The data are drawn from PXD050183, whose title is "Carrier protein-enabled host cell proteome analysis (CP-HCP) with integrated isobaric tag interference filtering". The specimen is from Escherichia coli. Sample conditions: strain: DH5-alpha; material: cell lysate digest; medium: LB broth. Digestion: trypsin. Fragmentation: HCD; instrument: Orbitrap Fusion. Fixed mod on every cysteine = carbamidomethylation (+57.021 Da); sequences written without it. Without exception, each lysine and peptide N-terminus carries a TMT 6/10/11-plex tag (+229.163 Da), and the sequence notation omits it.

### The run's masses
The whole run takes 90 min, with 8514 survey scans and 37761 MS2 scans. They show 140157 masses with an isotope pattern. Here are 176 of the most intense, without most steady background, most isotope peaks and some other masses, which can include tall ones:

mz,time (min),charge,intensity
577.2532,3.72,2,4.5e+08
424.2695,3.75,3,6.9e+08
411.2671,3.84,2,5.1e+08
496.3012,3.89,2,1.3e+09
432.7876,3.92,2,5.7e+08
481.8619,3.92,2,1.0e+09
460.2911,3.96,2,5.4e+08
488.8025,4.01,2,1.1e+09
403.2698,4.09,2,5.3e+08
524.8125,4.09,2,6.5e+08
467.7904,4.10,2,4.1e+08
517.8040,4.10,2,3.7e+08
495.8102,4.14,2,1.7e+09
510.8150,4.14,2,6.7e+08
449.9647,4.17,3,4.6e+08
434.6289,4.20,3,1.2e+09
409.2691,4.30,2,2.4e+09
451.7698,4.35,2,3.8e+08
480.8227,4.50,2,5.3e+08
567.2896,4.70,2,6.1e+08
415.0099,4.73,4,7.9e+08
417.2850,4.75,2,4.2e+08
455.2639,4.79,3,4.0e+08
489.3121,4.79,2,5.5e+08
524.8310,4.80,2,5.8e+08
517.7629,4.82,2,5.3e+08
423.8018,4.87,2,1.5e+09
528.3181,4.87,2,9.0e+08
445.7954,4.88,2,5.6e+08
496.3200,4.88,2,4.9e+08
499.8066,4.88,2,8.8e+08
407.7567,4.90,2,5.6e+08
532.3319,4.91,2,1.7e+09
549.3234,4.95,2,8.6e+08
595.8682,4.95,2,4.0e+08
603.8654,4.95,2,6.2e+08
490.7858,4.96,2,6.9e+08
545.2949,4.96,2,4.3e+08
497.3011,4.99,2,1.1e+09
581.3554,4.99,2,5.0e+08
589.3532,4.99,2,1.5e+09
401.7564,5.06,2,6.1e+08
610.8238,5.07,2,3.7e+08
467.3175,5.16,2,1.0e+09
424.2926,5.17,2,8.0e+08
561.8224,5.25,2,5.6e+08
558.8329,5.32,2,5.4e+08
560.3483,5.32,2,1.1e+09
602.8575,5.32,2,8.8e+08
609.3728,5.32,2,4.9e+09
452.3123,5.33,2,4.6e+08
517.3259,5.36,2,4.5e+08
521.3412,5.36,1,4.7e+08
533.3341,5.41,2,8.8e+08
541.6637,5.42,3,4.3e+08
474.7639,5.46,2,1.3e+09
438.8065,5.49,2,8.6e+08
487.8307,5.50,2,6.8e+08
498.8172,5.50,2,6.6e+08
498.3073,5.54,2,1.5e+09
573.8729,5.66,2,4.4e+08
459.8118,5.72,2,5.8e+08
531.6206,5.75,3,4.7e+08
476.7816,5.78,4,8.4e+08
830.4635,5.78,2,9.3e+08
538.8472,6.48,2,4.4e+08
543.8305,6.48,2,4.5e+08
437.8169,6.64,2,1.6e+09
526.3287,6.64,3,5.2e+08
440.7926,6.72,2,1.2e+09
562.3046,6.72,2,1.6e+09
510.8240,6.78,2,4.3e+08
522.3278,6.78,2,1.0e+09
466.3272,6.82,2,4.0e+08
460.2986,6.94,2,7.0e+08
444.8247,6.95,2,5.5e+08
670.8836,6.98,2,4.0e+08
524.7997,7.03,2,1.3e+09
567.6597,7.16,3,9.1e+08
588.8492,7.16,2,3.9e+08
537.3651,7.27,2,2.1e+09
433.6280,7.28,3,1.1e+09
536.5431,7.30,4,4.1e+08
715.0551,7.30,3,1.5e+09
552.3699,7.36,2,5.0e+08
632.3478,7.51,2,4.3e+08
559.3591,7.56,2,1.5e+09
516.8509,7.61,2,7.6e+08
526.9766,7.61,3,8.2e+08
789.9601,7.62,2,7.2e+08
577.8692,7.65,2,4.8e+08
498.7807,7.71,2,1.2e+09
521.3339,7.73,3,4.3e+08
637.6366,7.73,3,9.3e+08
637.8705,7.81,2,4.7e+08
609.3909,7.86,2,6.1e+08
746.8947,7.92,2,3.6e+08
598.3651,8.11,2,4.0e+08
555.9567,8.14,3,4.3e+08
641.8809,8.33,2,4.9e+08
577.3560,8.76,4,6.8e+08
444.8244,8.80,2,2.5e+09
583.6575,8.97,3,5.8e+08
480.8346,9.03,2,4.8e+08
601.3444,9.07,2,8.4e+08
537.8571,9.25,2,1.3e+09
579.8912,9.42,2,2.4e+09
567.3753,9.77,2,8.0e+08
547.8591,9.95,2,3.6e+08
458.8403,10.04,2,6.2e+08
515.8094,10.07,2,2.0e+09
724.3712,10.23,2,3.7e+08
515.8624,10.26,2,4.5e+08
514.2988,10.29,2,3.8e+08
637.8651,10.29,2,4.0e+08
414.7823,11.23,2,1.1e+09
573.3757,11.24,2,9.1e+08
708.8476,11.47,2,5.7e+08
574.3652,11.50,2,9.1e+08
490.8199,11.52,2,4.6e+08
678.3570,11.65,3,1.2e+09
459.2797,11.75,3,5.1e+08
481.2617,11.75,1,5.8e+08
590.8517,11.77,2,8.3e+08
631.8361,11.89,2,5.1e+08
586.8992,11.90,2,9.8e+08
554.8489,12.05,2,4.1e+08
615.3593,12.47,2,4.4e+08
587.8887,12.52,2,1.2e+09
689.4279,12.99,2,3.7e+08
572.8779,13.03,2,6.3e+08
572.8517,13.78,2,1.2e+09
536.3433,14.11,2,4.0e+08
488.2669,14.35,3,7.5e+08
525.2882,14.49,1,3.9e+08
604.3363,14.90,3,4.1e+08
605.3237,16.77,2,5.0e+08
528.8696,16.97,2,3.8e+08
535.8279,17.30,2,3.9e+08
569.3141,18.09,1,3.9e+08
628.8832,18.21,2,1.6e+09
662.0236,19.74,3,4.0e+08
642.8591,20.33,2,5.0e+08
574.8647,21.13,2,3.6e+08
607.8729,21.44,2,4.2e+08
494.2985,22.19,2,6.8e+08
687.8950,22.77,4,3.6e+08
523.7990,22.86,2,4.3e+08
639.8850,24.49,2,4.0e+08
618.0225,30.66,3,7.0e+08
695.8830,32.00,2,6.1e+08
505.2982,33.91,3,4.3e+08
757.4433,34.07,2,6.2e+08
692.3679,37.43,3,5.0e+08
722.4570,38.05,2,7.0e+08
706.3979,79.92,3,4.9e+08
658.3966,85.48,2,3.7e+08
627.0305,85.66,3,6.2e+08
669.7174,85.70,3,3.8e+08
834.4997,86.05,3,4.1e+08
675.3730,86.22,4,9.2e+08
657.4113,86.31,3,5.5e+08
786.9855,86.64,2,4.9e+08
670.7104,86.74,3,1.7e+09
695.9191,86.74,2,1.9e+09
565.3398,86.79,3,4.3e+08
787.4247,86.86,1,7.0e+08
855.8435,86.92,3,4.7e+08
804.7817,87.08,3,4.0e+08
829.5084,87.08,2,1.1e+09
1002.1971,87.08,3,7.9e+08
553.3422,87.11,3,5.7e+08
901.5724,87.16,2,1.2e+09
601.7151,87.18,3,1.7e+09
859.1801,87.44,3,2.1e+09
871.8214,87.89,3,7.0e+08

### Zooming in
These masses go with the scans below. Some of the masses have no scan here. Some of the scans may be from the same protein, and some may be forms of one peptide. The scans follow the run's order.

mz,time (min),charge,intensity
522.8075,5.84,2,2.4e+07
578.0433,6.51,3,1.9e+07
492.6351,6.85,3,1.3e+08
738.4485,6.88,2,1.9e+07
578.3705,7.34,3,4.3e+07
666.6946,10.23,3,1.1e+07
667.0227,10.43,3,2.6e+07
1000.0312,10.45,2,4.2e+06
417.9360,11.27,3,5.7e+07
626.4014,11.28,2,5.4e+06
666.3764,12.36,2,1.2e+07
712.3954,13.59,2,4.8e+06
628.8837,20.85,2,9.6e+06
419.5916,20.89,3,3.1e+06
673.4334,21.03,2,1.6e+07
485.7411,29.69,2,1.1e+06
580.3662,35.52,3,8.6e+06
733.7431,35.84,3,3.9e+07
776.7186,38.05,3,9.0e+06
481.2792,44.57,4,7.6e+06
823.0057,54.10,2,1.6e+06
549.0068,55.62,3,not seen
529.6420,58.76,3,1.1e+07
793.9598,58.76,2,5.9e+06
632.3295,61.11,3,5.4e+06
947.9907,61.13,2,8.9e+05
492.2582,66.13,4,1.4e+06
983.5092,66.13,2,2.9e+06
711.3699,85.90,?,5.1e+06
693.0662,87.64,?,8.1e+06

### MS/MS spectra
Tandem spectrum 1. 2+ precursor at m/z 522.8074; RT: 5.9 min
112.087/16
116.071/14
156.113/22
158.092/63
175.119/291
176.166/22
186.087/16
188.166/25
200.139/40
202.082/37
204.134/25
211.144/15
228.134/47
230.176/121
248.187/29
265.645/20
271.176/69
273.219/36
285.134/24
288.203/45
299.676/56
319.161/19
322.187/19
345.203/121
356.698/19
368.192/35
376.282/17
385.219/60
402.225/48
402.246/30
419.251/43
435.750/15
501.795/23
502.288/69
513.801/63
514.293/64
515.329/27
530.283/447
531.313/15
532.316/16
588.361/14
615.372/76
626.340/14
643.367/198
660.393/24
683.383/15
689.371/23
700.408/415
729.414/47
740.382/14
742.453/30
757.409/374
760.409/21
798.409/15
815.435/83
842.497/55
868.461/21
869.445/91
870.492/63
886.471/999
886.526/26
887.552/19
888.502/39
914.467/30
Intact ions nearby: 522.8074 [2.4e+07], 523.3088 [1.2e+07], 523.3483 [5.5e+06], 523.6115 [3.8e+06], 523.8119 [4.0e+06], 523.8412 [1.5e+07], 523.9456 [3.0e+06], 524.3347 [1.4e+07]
Call: DGQINLR (confidence 99%)
Interpreted peaks: 112.087 R-NH3 immonium, 158.092 y1-NH3, 175.119 y1, 186.087 int. GQ, 200.139 int. IN-CO, 228.134 int. IN, 271.176 y2-NH3, 288.203 y2, 345.203 b1, 385.219 y3-NH3, 402.225 b2, 402.246 y3, 502.288 a3, 513.801 precursor-H2O^2+, 514.293 precursor-NH3^2+, 515.329 y4, 530.283 b3, 615.372 a4, 626.340 b4-NH3, 643.367 b4, 683.383 y6-NH3, 700.408 y6, 729.414 a5, 740.382 b5-NH3, 757.409 b5, 842.497 a6, 870.492 b6

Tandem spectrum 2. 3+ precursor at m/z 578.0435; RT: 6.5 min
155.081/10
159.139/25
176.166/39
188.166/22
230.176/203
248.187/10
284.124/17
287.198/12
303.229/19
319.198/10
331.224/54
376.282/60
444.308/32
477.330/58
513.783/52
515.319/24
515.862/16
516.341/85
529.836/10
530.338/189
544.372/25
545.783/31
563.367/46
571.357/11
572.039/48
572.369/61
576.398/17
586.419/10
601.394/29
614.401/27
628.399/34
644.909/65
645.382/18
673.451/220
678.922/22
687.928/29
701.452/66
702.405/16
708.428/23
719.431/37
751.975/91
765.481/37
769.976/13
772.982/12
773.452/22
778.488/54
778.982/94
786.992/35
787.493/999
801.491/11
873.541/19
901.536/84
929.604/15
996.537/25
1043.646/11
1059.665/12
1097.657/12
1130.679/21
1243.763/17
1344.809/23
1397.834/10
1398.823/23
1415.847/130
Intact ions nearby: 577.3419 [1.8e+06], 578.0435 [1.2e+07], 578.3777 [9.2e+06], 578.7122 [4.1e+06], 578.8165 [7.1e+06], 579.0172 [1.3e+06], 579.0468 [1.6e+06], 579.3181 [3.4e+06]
Call: TLSNGKPVTK (confidence 99%)
Interpreted peaks: 303.229 a1, 331.224 b1, 376.282 y1, 444.308 b2, 477.330 y2, 515.862 y5^2+, 530.338 b6^2+, 544.372 y6^2+, 572.039 precursor-H2O^3+, 572.369 precursor-NH3^3+, 576.398 y3, 601.394 y7^2+, 628.399 b8^2+, 644.909 y8^2+, 645.382 b4, 673.451 y4, 678.922 b9^2+, 701.452 y9^2+, 702.405 b5, 1059.665 b6

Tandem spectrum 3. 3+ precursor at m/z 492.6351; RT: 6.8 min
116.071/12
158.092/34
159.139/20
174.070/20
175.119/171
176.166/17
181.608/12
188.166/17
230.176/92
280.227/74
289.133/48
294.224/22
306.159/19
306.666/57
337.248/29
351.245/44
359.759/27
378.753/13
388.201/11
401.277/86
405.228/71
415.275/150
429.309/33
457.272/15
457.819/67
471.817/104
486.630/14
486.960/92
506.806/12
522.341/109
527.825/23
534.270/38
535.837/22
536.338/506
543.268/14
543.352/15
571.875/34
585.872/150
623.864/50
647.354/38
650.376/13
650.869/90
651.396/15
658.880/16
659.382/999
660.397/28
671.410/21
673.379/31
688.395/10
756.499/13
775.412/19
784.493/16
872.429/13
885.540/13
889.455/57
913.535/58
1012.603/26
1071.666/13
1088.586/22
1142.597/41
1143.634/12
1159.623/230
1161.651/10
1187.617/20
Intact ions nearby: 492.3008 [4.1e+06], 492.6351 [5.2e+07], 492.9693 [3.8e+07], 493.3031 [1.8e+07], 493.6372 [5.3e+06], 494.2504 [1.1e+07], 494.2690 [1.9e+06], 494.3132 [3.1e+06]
Call: KNQLEVMR (confidence 99%)
Interpreted peaks: 158.092 y1-NH3, 175.119 y1, 289.133 y2-NH3, 306.159 y2, 351.245 b2^2+, 388.201 y3-NH3, 405.228 y3, 415.275 b3^2+, 471.817 b4^2+, 486.630 precursor-H2O^3+, 486.960 precursor-NH3^3+, 527.825 b5-NH3^2+, 534.270 y4, 536.338 b5^2+, 585.872 b6^2+, 647.354 y5, 651.396 b7^2+, 775.412 y6, 872.429 y7-NH3, 889.455 y7, 1071.666 b5

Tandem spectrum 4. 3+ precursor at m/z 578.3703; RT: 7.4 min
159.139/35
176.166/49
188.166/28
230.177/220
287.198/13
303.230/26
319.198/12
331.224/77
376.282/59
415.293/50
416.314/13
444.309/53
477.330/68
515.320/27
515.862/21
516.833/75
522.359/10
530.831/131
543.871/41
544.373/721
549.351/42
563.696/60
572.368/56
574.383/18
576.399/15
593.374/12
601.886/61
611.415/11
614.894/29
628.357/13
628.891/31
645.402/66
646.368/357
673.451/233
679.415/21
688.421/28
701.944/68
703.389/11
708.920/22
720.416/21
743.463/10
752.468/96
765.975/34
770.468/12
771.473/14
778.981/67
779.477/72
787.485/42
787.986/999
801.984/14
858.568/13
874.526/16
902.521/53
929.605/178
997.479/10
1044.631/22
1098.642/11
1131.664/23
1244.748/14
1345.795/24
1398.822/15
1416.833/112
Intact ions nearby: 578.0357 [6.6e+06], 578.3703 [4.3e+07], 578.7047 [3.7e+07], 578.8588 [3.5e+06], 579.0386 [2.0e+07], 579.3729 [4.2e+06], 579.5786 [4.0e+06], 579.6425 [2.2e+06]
Compared with scan 2, the neutral mass is about 0.98 Da heavier. Recurring here: scan 2's b1, b2, y1, y2, y3, y4, y5^2+ and y6^2+. Moved by the same mass, divided by the ion's charge: that scan's b4 to 646.368, b5 to 703.389, b6^2+ to 530.831, b8^2+ to 628.891, b9^2+ to 679.415.
Call: TLSN[+0.9840]GKPVTK (confidence 99%)
Interpreted peaks: 303.230 a1, 331.224 b1, 376.282 y1, 415.293 int. GK, 416.314 a2, 444.309 b2, 477.330 y2, 515.862 y5^2+, 530.831 b6^2+, 544.373 y6^2+, 572.368 precursor-H2O^3+, 576.399 y3, 593.374 y7-NH3^2+, 601.886 y7^2+, 611.415 int. GKPV, 628.357 b4-H2O, 628.891 b8^2+, 645.402 y8^2+, 646.368 b4, 673.451 y4, 679.415 b9^2+, 701.944 y9^2+, 703.389 b5

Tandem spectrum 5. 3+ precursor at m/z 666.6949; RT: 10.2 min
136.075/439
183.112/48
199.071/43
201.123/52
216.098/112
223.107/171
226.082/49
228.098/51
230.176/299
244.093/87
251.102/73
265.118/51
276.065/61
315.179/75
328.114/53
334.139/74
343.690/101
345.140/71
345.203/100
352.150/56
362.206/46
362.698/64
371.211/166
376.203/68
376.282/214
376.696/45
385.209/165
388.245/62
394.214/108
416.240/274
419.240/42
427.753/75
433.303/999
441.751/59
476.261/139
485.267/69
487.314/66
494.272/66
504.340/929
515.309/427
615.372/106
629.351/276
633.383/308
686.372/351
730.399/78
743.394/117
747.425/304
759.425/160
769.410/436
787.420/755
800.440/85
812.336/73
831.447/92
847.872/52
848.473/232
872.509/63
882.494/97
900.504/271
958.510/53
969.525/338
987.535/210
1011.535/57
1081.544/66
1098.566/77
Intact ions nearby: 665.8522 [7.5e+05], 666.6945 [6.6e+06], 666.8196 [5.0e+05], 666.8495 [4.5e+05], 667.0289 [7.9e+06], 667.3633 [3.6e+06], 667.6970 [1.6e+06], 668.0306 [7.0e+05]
Call: DAVNGTISYTNEAGK (confidence 99%)
Interpreted peaks: 136.075 Y immonium, 183.112 int. IS-H2O, 201.123 int. IS, 216.098 int. TN, 223.107 int. SY-CO, 226.082 int. NE-H2O, 244.093 int. NE, 251.102 int. SY, 265.118 int. YT, 345.203 b1, 376.282 y1, 388.245 a2, 416.240 b2, 433.303 y2, 487.314 a3, 504.340 y3, 515.309 b3, 615.372 y4-H2O, 629.351 b4, 633.383 y4, 686.372 b5, 730.399 y5-NH3, 747.425 y5, 759.425 a6, 769.410 b6-H2O, 787.420 b6, 831.447 y6-NH3, 848.473 y6, 872.509 a7, 882.494 b7-H2O, 900.504 b7, 969.525 b8-H2O, 987.535 b8, 1011.535 y7, 1081.544 y8-NH3, 1098.566 y8

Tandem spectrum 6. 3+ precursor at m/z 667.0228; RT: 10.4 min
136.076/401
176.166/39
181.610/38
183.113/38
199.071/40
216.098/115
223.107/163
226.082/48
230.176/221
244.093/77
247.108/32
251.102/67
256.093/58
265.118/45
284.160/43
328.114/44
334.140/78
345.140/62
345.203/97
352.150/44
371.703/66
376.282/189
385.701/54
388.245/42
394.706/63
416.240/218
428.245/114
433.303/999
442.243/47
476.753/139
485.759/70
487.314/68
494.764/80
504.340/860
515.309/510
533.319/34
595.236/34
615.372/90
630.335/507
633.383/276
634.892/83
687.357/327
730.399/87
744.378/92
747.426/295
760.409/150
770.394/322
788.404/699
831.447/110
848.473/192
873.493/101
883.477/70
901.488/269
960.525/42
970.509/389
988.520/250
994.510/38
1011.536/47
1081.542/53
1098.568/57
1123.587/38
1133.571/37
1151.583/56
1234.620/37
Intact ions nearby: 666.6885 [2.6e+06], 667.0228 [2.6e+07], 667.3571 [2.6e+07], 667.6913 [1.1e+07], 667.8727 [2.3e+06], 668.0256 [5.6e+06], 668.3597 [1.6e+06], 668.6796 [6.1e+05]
Compared with scan 5, this peptide measures about 0.98 Da heavier. Recurring here: that scan's y1, y2, y3, y4, y5, y6, y7 and y8. Shifted by that mass: scan 5's b4 to 630.335, b5 to 687.357, b6 to 788.404, b7 to 901.488, b8 to 988.520.
Call: DAVN[+0.9840]GTISYTNEAGK (confidence 99%)
Interpreted peaks: 136.076 Y immonium, 216.098 int. TN, 223.107 int. SY-CO, 226.082 int. NE-H2O, 244.093 int. NE, 247.108 int. YT-H2O, 251.102 int. SY, 265.118 int. YT, 334.140 int. SYT-H2O, 345.203 b1, 352.150 int. SYT, 376.282 y1, 388.245 a2, 416.240 b2, 433.303 y2, 487.314 a3, 504.340 y3, 515.309 b3, 615.372 y4-H2O, 630.335 b4, 633.383 y4, 687.357 b5, 730.399 y5-NH3, 747.426 y5, 760.409 a6, 770.394 b6-H2O, 788.404 b6, 831.447 y6-NH3, 848.473 y6, 873.493 a7, 883.477 b7-H2O, 901.488 b7, 960.525 a8, 970.509 b8-H2O, 988.520 b8, 994.510 y7-NH3, 1011.536 y7, 1081.542 y8-NH3, 1098.568 y8, 1123.587 a9, 1133.571 b9-H2O, 1151.583 b9, 1234.620 b10-H2O

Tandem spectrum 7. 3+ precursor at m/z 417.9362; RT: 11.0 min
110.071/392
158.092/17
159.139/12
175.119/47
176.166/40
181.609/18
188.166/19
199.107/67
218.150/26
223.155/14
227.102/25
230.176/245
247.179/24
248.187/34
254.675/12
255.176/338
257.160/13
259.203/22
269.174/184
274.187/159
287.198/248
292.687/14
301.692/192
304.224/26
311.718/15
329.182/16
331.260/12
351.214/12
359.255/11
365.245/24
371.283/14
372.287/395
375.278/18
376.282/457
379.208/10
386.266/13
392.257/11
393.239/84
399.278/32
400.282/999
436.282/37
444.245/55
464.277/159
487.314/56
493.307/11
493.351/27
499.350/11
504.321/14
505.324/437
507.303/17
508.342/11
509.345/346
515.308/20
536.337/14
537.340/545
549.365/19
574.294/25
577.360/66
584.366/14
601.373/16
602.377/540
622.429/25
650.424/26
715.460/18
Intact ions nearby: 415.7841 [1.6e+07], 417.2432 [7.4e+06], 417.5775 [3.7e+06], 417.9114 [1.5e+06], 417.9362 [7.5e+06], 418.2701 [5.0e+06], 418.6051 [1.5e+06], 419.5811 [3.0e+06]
Call: GLHLPEK (confidence 95%)
Interpreted peaks: 110.071 H immonium, 259.203 a1, 269.174 b3^2+, 287.198 b1, 292.687 y3-H2O^2+, 301.692 y3^2+, 359.255 y1-NH3, 372.287 a2, 376.282 y1, 400.282 b2, 487.314 y2-H2O, 505.324 y2, 509.345 a3, 537.340 b3, 584.366 y3-H2O, 602.377 y3, 622.429 a4, 650.424 b4, 715.460 y4

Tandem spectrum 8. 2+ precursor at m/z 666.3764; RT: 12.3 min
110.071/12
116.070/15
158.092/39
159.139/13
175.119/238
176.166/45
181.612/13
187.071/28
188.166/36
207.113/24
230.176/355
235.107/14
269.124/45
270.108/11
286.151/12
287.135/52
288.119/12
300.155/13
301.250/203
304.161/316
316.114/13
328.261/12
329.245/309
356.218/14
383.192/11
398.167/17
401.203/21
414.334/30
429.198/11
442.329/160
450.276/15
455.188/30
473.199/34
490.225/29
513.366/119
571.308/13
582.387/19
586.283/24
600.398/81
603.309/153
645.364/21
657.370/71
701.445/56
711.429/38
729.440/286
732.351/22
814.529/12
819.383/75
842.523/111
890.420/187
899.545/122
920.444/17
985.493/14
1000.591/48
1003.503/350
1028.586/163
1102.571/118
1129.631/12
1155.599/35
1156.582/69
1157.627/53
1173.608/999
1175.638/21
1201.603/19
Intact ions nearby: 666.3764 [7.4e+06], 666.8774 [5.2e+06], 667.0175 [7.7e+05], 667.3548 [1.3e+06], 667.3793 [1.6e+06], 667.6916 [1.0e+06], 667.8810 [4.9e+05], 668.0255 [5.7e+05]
Call: VIASELGEER (confidence 99%)
Interpreted peaks: 158.092 y1-NH3, 175.119 y1, 187.071 int. GE, 270.108 int. ASE-H2O, 286.151 y2-H2O, 287.135 y2-NH3, 288.119 int. ASE, 300.155 int. ELG, 304.161 y2, 316.114 int. GEE, 329.245 b1, 401.203 int. IASE, 414.334 a2, 429.198 int. ELGE, 442.329 b2, 473.199 y4-NH3, 490.225 y4, 513.366 b3, 582.387 b4-H2O, 586.283 y5-NH3, 600.398 b4, 603.309 y5, 657.370 precursor-H2O^2+, 701.445 a5, 711.429 b5-H2O, 729.440 b5, 732.351 y6, 814.529 a6, 819.383 y7, 842.523 b6, 890.420 y8, 899.545 b7, 985.493 y9-H2O, 1000.591 a8, 1003.503 y9, 1028.586 b8, 1129.631 a9, 1157.627 b9

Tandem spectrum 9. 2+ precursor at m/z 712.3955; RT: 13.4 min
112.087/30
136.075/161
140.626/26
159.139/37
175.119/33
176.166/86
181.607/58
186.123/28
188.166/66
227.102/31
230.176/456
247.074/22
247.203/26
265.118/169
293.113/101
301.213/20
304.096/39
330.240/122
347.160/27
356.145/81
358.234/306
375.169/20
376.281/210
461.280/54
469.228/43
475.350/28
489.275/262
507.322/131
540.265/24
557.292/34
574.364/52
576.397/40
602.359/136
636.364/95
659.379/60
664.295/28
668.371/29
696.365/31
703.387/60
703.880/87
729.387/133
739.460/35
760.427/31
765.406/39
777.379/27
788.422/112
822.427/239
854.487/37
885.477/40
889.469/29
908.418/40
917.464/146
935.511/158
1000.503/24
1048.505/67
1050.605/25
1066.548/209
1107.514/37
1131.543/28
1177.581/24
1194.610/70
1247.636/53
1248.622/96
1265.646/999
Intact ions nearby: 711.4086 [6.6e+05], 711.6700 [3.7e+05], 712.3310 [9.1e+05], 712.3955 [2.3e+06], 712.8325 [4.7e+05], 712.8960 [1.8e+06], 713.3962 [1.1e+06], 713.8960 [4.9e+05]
Call: QMLGEEMK (confidence 99%)
Interpreted peaks: 330.240 a1, 358.234 b1, 376.281 y1, 461.280 a2, 489.275 b2, 507.322 y2, 574.364 a3, 602.359 b3, 636.364 y3, 659.379 b4, 703.387 precursor-H2O^2+, 703.880 precursor-NH3^2+, 760.427 a5, 765.406 y4, 788.422 b5, 822.427 y5, 889.469 a6, 917.464 b6, 935.511 y6, 1048.505 b7, 1066.548 y7

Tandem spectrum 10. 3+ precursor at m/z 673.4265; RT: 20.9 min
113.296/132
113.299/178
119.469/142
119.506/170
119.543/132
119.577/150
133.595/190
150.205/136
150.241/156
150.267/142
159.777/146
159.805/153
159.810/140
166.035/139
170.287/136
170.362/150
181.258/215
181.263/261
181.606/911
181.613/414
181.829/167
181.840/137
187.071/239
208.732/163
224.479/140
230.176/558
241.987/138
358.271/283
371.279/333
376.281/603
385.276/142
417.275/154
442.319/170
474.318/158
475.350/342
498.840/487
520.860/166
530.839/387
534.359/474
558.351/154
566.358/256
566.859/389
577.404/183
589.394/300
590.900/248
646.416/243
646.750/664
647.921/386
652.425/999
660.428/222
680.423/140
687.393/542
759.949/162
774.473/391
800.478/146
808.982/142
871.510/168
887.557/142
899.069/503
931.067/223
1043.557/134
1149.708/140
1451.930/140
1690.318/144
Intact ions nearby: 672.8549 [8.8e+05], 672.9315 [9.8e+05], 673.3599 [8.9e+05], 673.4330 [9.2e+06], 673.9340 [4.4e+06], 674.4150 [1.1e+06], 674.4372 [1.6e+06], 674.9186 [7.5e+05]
Call: KM[+15.9949]VINALNANVK (confidence 99%)
Interpreted peaks: 358.271 y1-H2O, 376.281 y1, 417.275 b3^2+, 475.350 y2, 530.839 b5^2+, 566.358 b6^2+, 589.394 y3, 660.428 y4, 774.473 y5, 887.557 y6

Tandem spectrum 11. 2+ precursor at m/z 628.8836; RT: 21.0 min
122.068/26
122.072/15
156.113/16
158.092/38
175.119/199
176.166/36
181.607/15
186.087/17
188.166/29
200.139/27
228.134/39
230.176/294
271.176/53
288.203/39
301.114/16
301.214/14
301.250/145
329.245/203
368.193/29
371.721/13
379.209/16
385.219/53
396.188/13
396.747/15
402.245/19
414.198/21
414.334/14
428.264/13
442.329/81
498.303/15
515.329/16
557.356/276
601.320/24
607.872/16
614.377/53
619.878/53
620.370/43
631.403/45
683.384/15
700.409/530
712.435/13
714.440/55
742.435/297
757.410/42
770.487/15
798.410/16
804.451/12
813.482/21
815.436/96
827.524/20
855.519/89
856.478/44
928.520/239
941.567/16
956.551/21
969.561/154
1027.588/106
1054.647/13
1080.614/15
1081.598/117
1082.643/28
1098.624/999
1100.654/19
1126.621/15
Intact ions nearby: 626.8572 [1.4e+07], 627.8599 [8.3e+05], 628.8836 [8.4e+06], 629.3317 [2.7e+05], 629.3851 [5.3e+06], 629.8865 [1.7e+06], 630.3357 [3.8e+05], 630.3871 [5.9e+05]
Compared with scan 1, the neutral mass is about 212.15 Da heavier. Shared peaks include scan 1's y1, y2, y3, y4 and y6. Shifted by that mass: scan 1's b1 to 557.356 (b3 here), b2 to 614.377 (b4 here), b3 to 742.435 (b5 here), b4 to 855.519 (b6 here), b5 to 969.561 (b7 here).
Call: VIDGQINLR (confidence 99%)
Interpreted peaks: 158.092 y1-NH3, 175.119 y1, 186.087 int. GQ, 200.139 int. IN-CO, 228.134 int. IN, 271.176 y2-NH3, 288.203 y2, 301.114 int. DGQ, 329.245 b1, 385.219 y3-NH3, 402.245 y3, 414.198 int. IDGQ, 414.334 a2, 442.329 b2, 498.303 y4-NH3, 515.329 y4, 557.356 b3, 614.377 b4, 619.878 precursor-H2O^2+, 620.370 precursor-NH3^2+, 683.384 y6-NH3, 700.409 y6, 714.440 a5, 742.435 b5, 798.410 y7-NH3, 815.436 y7, 827.524 a6, 855.519 b6, 928.520 y8, 941.567 a7, 969.561 b7, 1054.647 a8, 1082.643 b8

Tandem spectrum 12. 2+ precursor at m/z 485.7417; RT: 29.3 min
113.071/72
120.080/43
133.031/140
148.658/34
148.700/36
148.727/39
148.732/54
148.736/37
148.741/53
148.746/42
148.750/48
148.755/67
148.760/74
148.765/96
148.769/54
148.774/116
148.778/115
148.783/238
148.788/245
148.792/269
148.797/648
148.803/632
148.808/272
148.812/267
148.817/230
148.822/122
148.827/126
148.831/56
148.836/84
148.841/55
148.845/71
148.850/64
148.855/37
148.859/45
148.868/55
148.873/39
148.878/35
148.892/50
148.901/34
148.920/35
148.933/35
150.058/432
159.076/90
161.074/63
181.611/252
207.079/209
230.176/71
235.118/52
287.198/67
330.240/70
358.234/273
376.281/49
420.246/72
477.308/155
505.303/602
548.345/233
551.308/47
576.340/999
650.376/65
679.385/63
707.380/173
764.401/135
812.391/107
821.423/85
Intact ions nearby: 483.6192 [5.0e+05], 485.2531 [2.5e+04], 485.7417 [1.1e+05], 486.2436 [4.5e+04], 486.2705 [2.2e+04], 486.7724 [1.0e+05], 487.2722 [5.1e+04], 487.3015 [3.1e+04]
Call: GAFAMGGM (confidence 98%)
Interpreted peaks: 120.080 F immonium, 150.058 y1, 207.079 y2, 287.198 b1, 330.240 a2, 358.234 b2, 477.308 a3, 505.303 b3, 548.345 a4, 576.340 b4, 679.385 a5, 707.380 b5, 764.401 b6, 821.423 b7

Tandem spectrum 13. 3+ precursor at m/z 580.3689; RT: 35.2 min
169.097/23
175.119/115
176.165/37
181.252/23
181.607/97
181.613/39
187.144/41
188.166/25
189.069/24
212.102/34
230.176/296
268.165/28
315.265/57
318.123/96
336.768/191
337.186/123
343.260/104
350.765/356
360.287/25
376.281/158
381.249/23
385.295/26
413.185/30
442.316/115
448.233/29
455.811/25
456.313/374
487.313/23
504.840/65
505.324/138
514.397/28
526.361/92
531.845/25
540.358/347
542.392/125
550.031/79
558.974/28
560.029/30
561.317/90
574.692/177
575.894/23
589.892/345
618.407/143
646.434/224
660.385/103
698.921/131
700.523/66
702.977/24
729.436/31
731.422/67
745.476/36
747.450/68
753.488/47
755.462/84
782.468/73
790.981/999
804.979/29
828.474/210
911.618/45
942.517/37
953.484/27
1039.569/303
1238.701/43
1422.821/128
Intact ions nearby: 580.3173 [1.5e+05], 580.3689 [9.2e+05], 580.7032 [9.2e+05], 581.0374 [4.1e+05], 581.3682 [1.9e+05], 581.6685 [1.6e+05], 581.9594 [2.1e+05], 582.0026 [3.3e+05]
Call: LKPNPAVLICR (confidence 99%)
Interpreted peaks: 169.097 int. PA, 175.119 y1, 212.102 int. PN, 315.265 a1, 318.123 y2-NH3, 343.260 b1, 350.765 b2^2+, 448.233 y3, 456.313 b4^2+, 504.840 b5^2+, 531.845 b6-NH3^2+, 540.358 b6^2+, 561.317 y4, 574.692 precursor-NH3^3+, 589.892 b7^2+, 646.434 b8^2+, 660.385 y5, 698.921 y10^2+, 700.523 b2, 702.977 b9^2+, 731.422 y6, 828.474 y7, 911.618 b4, 942.517 y8, 1039.569 y9

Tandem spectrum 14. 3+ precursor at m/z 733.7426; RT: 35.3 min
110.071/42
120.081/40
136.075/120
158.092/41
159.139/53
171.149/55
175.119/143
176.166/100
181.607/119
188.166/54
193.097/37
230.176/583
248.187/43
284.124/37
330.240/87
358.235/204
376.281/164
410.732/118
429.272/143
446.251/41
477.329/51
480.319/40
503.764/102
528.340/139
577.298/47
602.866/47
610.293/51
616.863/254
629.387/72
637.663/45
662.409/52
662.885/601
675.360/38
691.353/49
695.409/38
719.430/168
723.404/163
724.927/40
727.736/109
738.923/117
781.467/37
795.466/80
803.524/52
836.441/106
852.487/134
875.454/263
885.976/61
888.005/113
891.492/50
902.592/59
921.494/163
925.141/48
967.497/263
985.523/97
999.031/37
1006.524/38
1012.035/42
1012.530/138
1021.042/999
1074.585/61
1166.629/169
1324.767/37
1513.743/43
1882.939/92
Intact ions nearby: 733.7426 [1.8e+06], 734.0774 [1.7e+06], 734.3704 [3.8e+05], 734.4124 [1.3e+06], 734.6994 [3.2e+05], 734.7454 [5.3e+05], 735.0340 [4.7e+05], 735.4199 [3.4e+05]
Call: QAVTMDKPFLNAYSR (confidence 99%)
Interpreted peaks: 120.081 F immonium, 136.075 Y immonium, 158.092 y1-NH3, 175.119 y1, 330.240 a1, 358.235 b1, 429.272 b2, 528.340 b3, 610.293 y5, 616.863 b7^2+, 629.387 b4, 662.885 y9^2+, 727.736 precursor-H2O^3+, 738.923 b9^2+, 795.466 b10^2+, 836.441 y12^2+, 852.487 b11^2+, 875.454 b6, 885.976 y13^2+, 888.005 b12^2+, 921.494 y14^2+, 967.497 y8, 1324.767 y9
Likely also present: LHGGEPANFLDVGGGATK/3 at m/z 733.41, with 477.329 y2, 480.319 b2, 662.409 y5, 719.430 y6, 723.404 b5, 891.492 b7

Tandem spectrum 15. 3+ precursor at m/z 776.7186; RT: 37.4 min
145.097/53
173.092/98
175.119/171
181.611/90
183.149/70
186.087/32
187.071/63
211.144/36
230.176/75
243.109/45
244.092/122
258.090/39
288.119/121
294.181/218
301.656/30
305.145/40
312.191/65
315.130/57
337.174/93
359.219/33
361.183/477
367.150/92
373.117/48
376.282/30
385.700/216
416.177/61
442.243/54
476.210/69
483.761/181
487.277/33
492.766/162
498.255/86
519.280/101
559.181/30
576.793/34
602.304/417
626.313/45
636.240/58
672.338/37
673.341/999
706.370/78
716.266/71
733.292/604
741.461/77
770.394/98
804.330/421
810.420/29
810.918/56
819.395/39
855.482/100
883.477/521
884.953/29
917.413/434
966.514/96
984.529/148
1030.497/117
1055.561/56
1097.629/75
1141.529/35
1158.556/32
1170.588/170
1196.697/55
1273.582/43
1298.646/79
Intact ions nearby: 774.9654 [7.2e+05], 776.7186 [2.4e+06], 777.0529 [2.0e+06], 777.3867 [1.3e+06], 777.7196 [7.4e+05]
Call: EQDAPITADQLLAPCDGER (confidence 99%)
Interpreted peaks: 145.097 int. TA-CO, 173.092 int. TA, 175.119 y1, 183.149 int. PI-CO, 187.071 int. DA, 211.144 int. PI, 244.092 int. QD, 258.090 int. PC, 288.119 int. TAD, 294.181 int. PIT-H2O, 312.191 int. PIT, 315.130 int. QDA, 361.183 y3, 367.150 y6^2+, 373.117 int. PCD, 416.177 int. TADQ, 476.210 y4, 498.255 int. PITAD, 559.181 int. PCDGE, 602.304 b3, 626.313 int. PITADQ, 636.240 y5, 673.341 b4, 716.266 y6-NH3, 733.292 y6, 770.394 b5, 804.330 y7, 819.395 y15-H2O^2+, 855.482 a6, 883.477 b6, 917.413 y8, 966.514 b7-H2O, 1030.497 y9, 1055.561 b8, 1141.529 y10-NH3, 1158.556 y10, 1170.588 b9, 1273.582 y11, 1298.646 b10

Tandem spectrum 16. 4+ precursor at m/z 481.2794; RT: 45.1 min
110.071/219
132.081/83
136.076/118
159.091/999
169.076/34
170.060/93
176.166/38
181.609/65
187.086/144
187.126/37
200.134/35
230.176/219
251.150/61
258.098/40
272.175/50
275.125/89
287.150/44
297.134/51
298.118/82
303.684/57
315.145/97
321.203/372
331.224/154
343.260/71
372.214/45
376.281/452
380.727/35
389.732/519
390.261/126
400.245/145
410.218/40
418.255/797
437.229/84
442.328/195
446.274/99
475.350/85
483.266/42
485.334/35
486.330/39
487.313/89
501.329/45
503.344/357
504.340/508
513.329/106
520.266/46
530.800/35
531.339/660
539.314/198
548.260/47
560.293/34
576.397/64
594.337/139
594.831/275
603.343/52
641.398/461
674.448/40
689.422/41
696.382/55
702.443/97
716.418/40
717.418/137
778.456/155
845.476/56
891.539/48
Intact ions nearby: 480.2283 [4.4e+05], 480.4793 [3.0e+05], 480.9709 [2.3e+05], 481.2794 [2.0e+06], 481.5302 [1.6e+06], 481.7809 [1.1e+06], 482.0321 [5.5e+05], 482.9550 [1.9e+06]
Call: TSIWQWIHHQK (confidence 99%)
Interpreted peaks: 110.071 H immonium, 159.091 W immonium, 251.150 int. IH, 275.125 int. HH, 287.150 int. WQ-CO, 315.145 int. WQ, 321.203 y3^2+, 331.224 b1, 376.281 y1, 389.732 y4^2+, 390.261 a2, 400.245 b2-H2O, 418.255 b2, 446.274 y5^2+, 486.330 y2-H2O, 487.313 y2-NH3, 503.344 a3, 504.340 y2, 513.329 b3-H2O, 530.800 y6-NH3^2+, 531.339 b3, 539.314 y6^2+, 594.831 y7-NH3^2+, 603.343 y7^2+, 641.398 y3, 689.422 a4, 696.382 y8^2+, 717.418 b4, 778.456 y4, 845.476 b5, 891.539 y5

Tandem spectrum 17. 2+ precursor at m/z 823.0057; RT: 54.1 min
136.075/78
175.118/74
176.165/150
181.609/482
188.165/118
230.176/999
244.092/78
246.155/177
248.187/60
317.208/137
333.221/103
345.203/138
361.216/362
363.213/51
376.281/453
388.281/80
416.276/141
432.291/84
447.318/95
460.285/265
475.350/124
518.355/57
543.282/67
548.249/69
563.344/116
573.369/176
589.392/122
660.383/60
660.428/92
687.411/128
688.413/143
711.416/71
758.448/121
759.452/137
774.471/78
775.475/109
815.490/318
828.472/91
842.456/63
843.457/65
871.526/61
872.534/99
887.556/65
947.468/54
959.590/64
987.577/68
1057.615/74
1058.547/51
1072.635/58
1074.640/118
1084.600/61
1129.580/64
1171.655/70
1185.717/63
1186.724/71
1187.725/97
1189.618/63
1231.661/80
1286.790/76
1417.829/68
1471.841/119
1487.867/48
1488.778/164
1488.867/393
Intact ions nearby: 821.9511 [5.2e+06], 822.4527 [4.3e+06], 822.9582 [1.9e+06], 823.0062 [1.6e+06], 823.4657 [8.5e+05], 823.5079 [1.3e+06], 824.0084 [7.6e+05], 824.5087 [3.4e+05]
Relative to scan 10, this peptide measures about 373.26 Da lighter. Shared peaks include that scan's y1, y2, y3, y4, y5 and y6.
Call: MVINALNANVK (confidence 99%)
Interpreted peaks: 333.221 a1, 361.216 b1, 376.281 y1, 432.291 a2, 460.285 b2, 475.350 y2, 573.369 b3, 589.392 y3, 660.428 y4, 687.411 b4, 758.448 b5, 774.471 y5, 871.526 b6, 887.556 y6, 1072.635 y8, 1185.717 y9, 1186.724 y9 iso1, 1187.725 y9 iso2

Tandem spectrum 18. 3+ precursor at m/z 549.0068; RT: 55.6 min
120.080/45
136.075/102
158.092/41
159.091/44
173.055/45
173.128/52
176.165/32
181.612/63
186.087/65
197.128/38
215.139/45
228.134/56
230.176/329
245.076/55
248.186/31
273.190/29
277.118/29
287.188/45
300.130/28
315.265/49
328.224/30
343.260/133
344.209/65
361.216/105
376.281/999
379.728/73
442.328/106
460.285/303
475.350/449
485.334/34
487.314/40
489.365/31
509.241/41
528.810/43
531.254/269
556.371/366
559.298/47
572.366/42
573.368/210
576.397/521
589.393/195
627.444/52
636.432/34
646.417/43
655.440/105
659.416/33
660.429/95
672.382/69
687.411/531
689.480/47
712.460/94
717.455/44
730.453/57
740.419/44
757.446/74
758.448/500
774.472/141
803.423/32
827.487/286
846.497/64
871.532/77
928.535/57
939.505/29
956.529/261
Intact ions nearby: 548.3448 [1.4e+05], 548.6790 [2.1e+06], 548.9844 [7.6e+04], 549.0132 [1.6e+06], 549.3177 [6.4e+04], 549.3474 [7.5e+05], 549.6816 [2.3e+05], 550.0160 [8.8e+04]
Same neutral mass as scan 17, at another charge, but 2 min later. The peaks in common include that scan's b4, b5, b6, y1, y2, y3, y4 and y5.
Call: MVINALNANVK (confidence 99%)
Interpreted peaks: 361.216 b1, 376.281 y1, 460.285 b2, 475.350 y2, 572.366 y3-NH3, 573.368 b3, 589.393 y3, 659.416 a4, 660.429 y4, 687.411 b4, 730.453 a5, 757.446 y5-NH3, 758.448 b5, 774.472 y5, 871.532 b6

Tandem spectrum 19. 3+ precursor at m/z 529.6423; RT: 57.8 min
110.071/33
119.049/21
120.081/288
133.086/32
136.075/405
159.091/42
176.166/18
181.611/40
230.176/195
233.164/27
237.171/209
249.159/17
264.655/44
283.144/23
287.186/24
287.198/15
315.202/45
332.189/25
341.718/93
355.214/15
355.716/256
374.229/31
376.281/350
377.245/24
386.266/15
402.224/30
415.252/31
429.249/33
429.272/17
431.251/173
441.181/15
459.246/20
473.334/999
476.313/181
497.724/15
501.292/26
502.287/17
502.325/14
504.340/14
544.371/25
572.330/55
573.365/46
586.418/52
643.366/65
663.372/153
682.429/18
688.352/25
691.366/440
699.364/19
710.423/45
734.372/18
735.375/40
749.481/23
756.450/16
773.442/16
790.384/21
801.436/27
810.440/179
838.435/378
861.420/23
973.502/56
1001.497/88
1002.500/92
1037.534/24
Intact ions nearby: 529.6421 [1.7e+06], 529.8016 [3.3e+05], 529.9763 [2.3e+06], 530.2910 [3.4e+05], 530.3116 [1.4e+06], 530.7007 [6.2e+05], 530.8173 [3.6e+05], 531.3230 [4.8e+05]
Call: GSGPYFYLPK (confidence 99%)
Interpreted peaks: 120.081 F immonium, 136.075 Y immonium, 237.171 y2^2+, 287.198 b1, 374.229 b2, 376.281 y1, 431.251 b3, 473.334 y2, 586.418 y3, 663.372 a5, 691.366 b5, 749.481 y4, 810.440 a6, 838.435 b6, 973.502 a7, 1001.497 b7, 1002.500 b7 iso1
Likely also present: GDVAALNVDALTENQK/4 at m/z 529.80, with 402.224 b2, 501.292 b3, 504.340 y2, 572.330 b4, 643.366 b5, 756.450 b6

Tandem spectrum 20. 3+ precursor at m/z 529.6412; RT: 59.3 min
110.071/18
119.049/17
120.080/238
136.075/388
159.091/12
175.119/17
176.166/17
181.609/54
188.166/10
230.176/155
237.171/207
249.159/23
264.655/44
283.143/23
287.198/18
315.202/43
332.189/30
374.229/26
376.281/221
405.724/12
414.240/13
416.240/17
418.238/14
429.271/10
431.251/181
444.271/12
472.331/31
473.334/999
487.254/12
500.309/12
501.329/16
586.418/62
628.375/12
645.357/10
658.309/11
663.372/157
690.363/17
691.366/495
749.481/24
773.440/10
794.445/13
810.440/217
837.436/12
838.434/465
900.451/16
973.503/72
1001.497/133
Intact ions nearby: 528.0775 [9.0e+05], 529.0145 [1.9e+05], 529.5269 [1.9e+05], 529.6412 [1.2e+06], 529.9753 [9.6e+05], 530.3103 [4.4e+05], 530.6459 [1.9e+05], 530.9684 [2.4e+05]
The same precursor as scan 19, but 2 min later. Recurring here: scan 19's b5, b6, b7, y1, y2, y2^2+, y3 and y4.
Call: GSGPYFYLPK (confidence 99%)
Interpreted peaks: 120.080 F immonium, 136.075 Y immonium, 237.171 y2^2+, 287.198 b1, 374.229 b2, 376.281 y1, 431.251 b3, 473.334 y2, 586.418 y3, 663.372 a5, 691.366 b5, 749.481 y4, 810.440 a6, 838.434 b6, 973.503 a7, 1001.497 b7

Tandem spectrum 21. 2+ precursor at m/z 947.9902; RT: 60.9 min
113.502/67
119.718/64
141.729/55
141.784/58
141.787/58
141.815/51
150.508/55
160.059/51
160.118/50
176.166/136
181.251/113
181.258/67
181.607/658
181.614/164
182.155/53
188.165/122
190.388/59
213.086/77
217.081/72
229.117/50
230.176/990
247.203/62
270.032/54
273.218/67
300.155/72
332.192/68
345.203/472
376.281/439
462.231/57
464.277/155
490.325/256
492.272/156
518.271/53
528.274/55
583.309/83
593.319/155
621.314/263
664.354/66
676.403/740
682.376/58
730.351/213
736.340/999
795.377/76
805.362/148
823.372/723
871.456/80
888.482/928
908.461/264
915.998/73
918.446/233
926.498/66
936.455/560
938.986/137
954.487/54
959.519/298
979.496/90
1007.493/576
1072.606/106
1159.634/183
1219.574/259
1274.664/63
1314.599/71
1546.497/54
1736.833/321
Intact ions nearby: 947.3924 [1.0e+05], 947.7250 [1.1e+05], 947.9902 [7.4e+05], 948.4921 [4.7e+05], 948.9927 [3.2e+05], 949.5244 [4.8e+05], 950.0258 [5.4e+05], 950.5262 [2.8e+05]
Call: DFEDSLAPDWNK (confidence 99%)
Interpreted peaks: 213.086 int. PD, 345.203 b1, 376.281 y1, 464.277 a2, 490.325 y2, 492.272 b2, 593.319 a3, 621.314 b3, 676.403 y3, 736.340 b4, 795.377 a5, 805.362 b5-H2O, 823.372 b5, 871.456 y5-NH3, 888.482 y5, 908.461 a6, 918.446 b6-H2O, 936.455 b6, 938.986 precursor-H2O^2+, 959.519 y6, 979.496 a7, 1007.493 b7, 1072.606 y7, 1159.634 y8, 1219.574 b9, 1274.664 y9

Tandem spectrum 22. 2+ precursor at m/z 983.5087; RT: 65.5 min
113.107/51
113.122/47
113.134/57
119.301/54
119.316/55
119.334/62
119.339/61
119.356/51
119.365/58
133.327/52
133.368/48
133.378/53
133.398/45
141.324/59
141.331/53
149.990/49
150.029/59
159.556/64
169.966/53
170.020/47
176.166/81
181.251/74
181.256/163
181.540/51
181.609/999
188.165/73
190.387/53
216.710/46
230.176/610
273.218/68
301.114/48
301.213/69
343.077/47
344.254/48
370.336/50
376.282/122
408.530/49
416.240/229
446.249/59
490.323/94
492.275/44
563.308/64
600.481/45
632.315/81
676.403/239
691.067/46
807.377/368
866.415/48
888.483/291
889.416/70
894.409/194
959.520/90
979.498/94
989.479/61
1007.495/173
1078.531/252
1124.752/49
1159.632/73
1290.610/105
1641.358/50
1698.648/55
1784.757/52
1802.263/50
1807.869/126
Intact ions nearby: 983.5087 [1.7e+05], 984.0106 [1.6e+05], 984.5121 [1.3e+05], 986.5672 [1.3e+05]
Compared with scan 21, this peptide measures about 71.04 Da heavier. Recurring here: that scan's y1, y2, y3, y5, y6 and y8. Shifted by that mass: scan 21's b1 to 416.240 (b2 here), b2 to 563.308 (b3 here), b4 to 807.377 (b5 here), b5 to 894.409 (b6 here), b6 to 1007.495 (b7 here).
Call: ADFEDSLAPDWNK (confidence 99%)
Interpreted peaks: 273.218 a1, 301.213 b1, 376.282 y1, 416.240 b2, 490.323 y2, 563.308 b3, 676.403 y3, 807.377 b5, 866.415 a6, 888.483 y5, 894.409 b6, 959.520 y6, 979.498 a7, 989.479 b7-H2O, 1007.495 b7, 1078.531 b8, 1159.632 y8, 1290.610 b10

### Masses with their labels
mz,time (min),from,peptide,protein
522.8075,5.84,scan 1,DGQINLR,aceB
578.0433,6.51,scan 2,TLSNGKPVTK,aceB
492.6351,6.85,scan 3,KNQLEVMR,aceB
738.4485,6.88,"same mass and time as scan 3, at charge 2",KNQLEVMR,aceB
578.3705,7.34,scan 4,TLSN[+0.9840]GKPVTK,aceB
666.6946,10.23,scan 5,DAVNGTISYTNEAGK,aceB
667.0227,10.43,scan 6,DAVN[+0.9840]GTISYTNEAGK,aceB
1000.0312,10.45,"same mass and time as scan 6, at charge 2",DAVN[+0.9840]GTISYTNEAGK,aceB
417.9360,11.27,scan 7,GLHLPEK,aceB
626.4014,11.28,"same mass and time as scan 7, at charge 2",GLHLPEK,aceB
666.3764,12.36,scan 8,VIASELGEER,aceB
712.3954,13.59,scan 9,QMLGEEMK,aceB
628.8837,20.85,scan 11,VIDGQINLR,aceB
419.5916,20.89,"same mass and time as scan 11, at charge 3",VIDGQINLR,aceB
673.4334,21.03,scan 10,KM[+15.9949]VINALNANVK,aceB
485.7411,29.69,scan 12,GAFAMGGM,aceB
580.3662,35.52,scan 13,LKPNPAVLICR,aceB
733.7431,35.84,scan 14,QAVTMDKPFLNAYSR,aceB
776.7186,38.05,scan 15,EQDAPITADQLLAPCDGER,aceB
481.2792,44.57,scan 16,TSIWQWIHHQK,aceB
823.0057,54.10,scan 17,MVINALNANVK,aceB
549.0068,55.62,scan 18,MVINALNANVK,aceB
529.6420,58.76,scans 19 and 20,GSGPYFYLPK,aceB
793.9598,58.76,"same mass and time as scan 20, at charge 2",GSGPYFYLPK,aceB
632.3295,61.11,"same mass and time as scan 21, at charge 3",DFEDSLAPDWNK,aceB
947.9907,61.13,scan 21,DFEDSLAPDWNK,aceB
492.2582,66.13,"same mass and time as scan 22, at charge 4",ADFEDSLAPDWNK,aceB
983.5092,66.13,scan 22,ADFEDSLAPDWNK,aceB
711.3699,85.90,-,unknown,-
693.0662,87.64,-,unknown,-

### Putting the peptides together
- Scans 1, 2, 3, 4, 5, 6, 7, 8, 9, 10, 11, 12, 13, 14, 15, 16, 17, 18, 19, 20, 21 and 22: 18 peptides of Malate synthase A (aceB, P08997). These scans cover residues 101-112, 116-152, 156-166, 169-175, 206-215, 299-313, 323-330, 387-413, 456-476 and 481-498 of its 533 residues.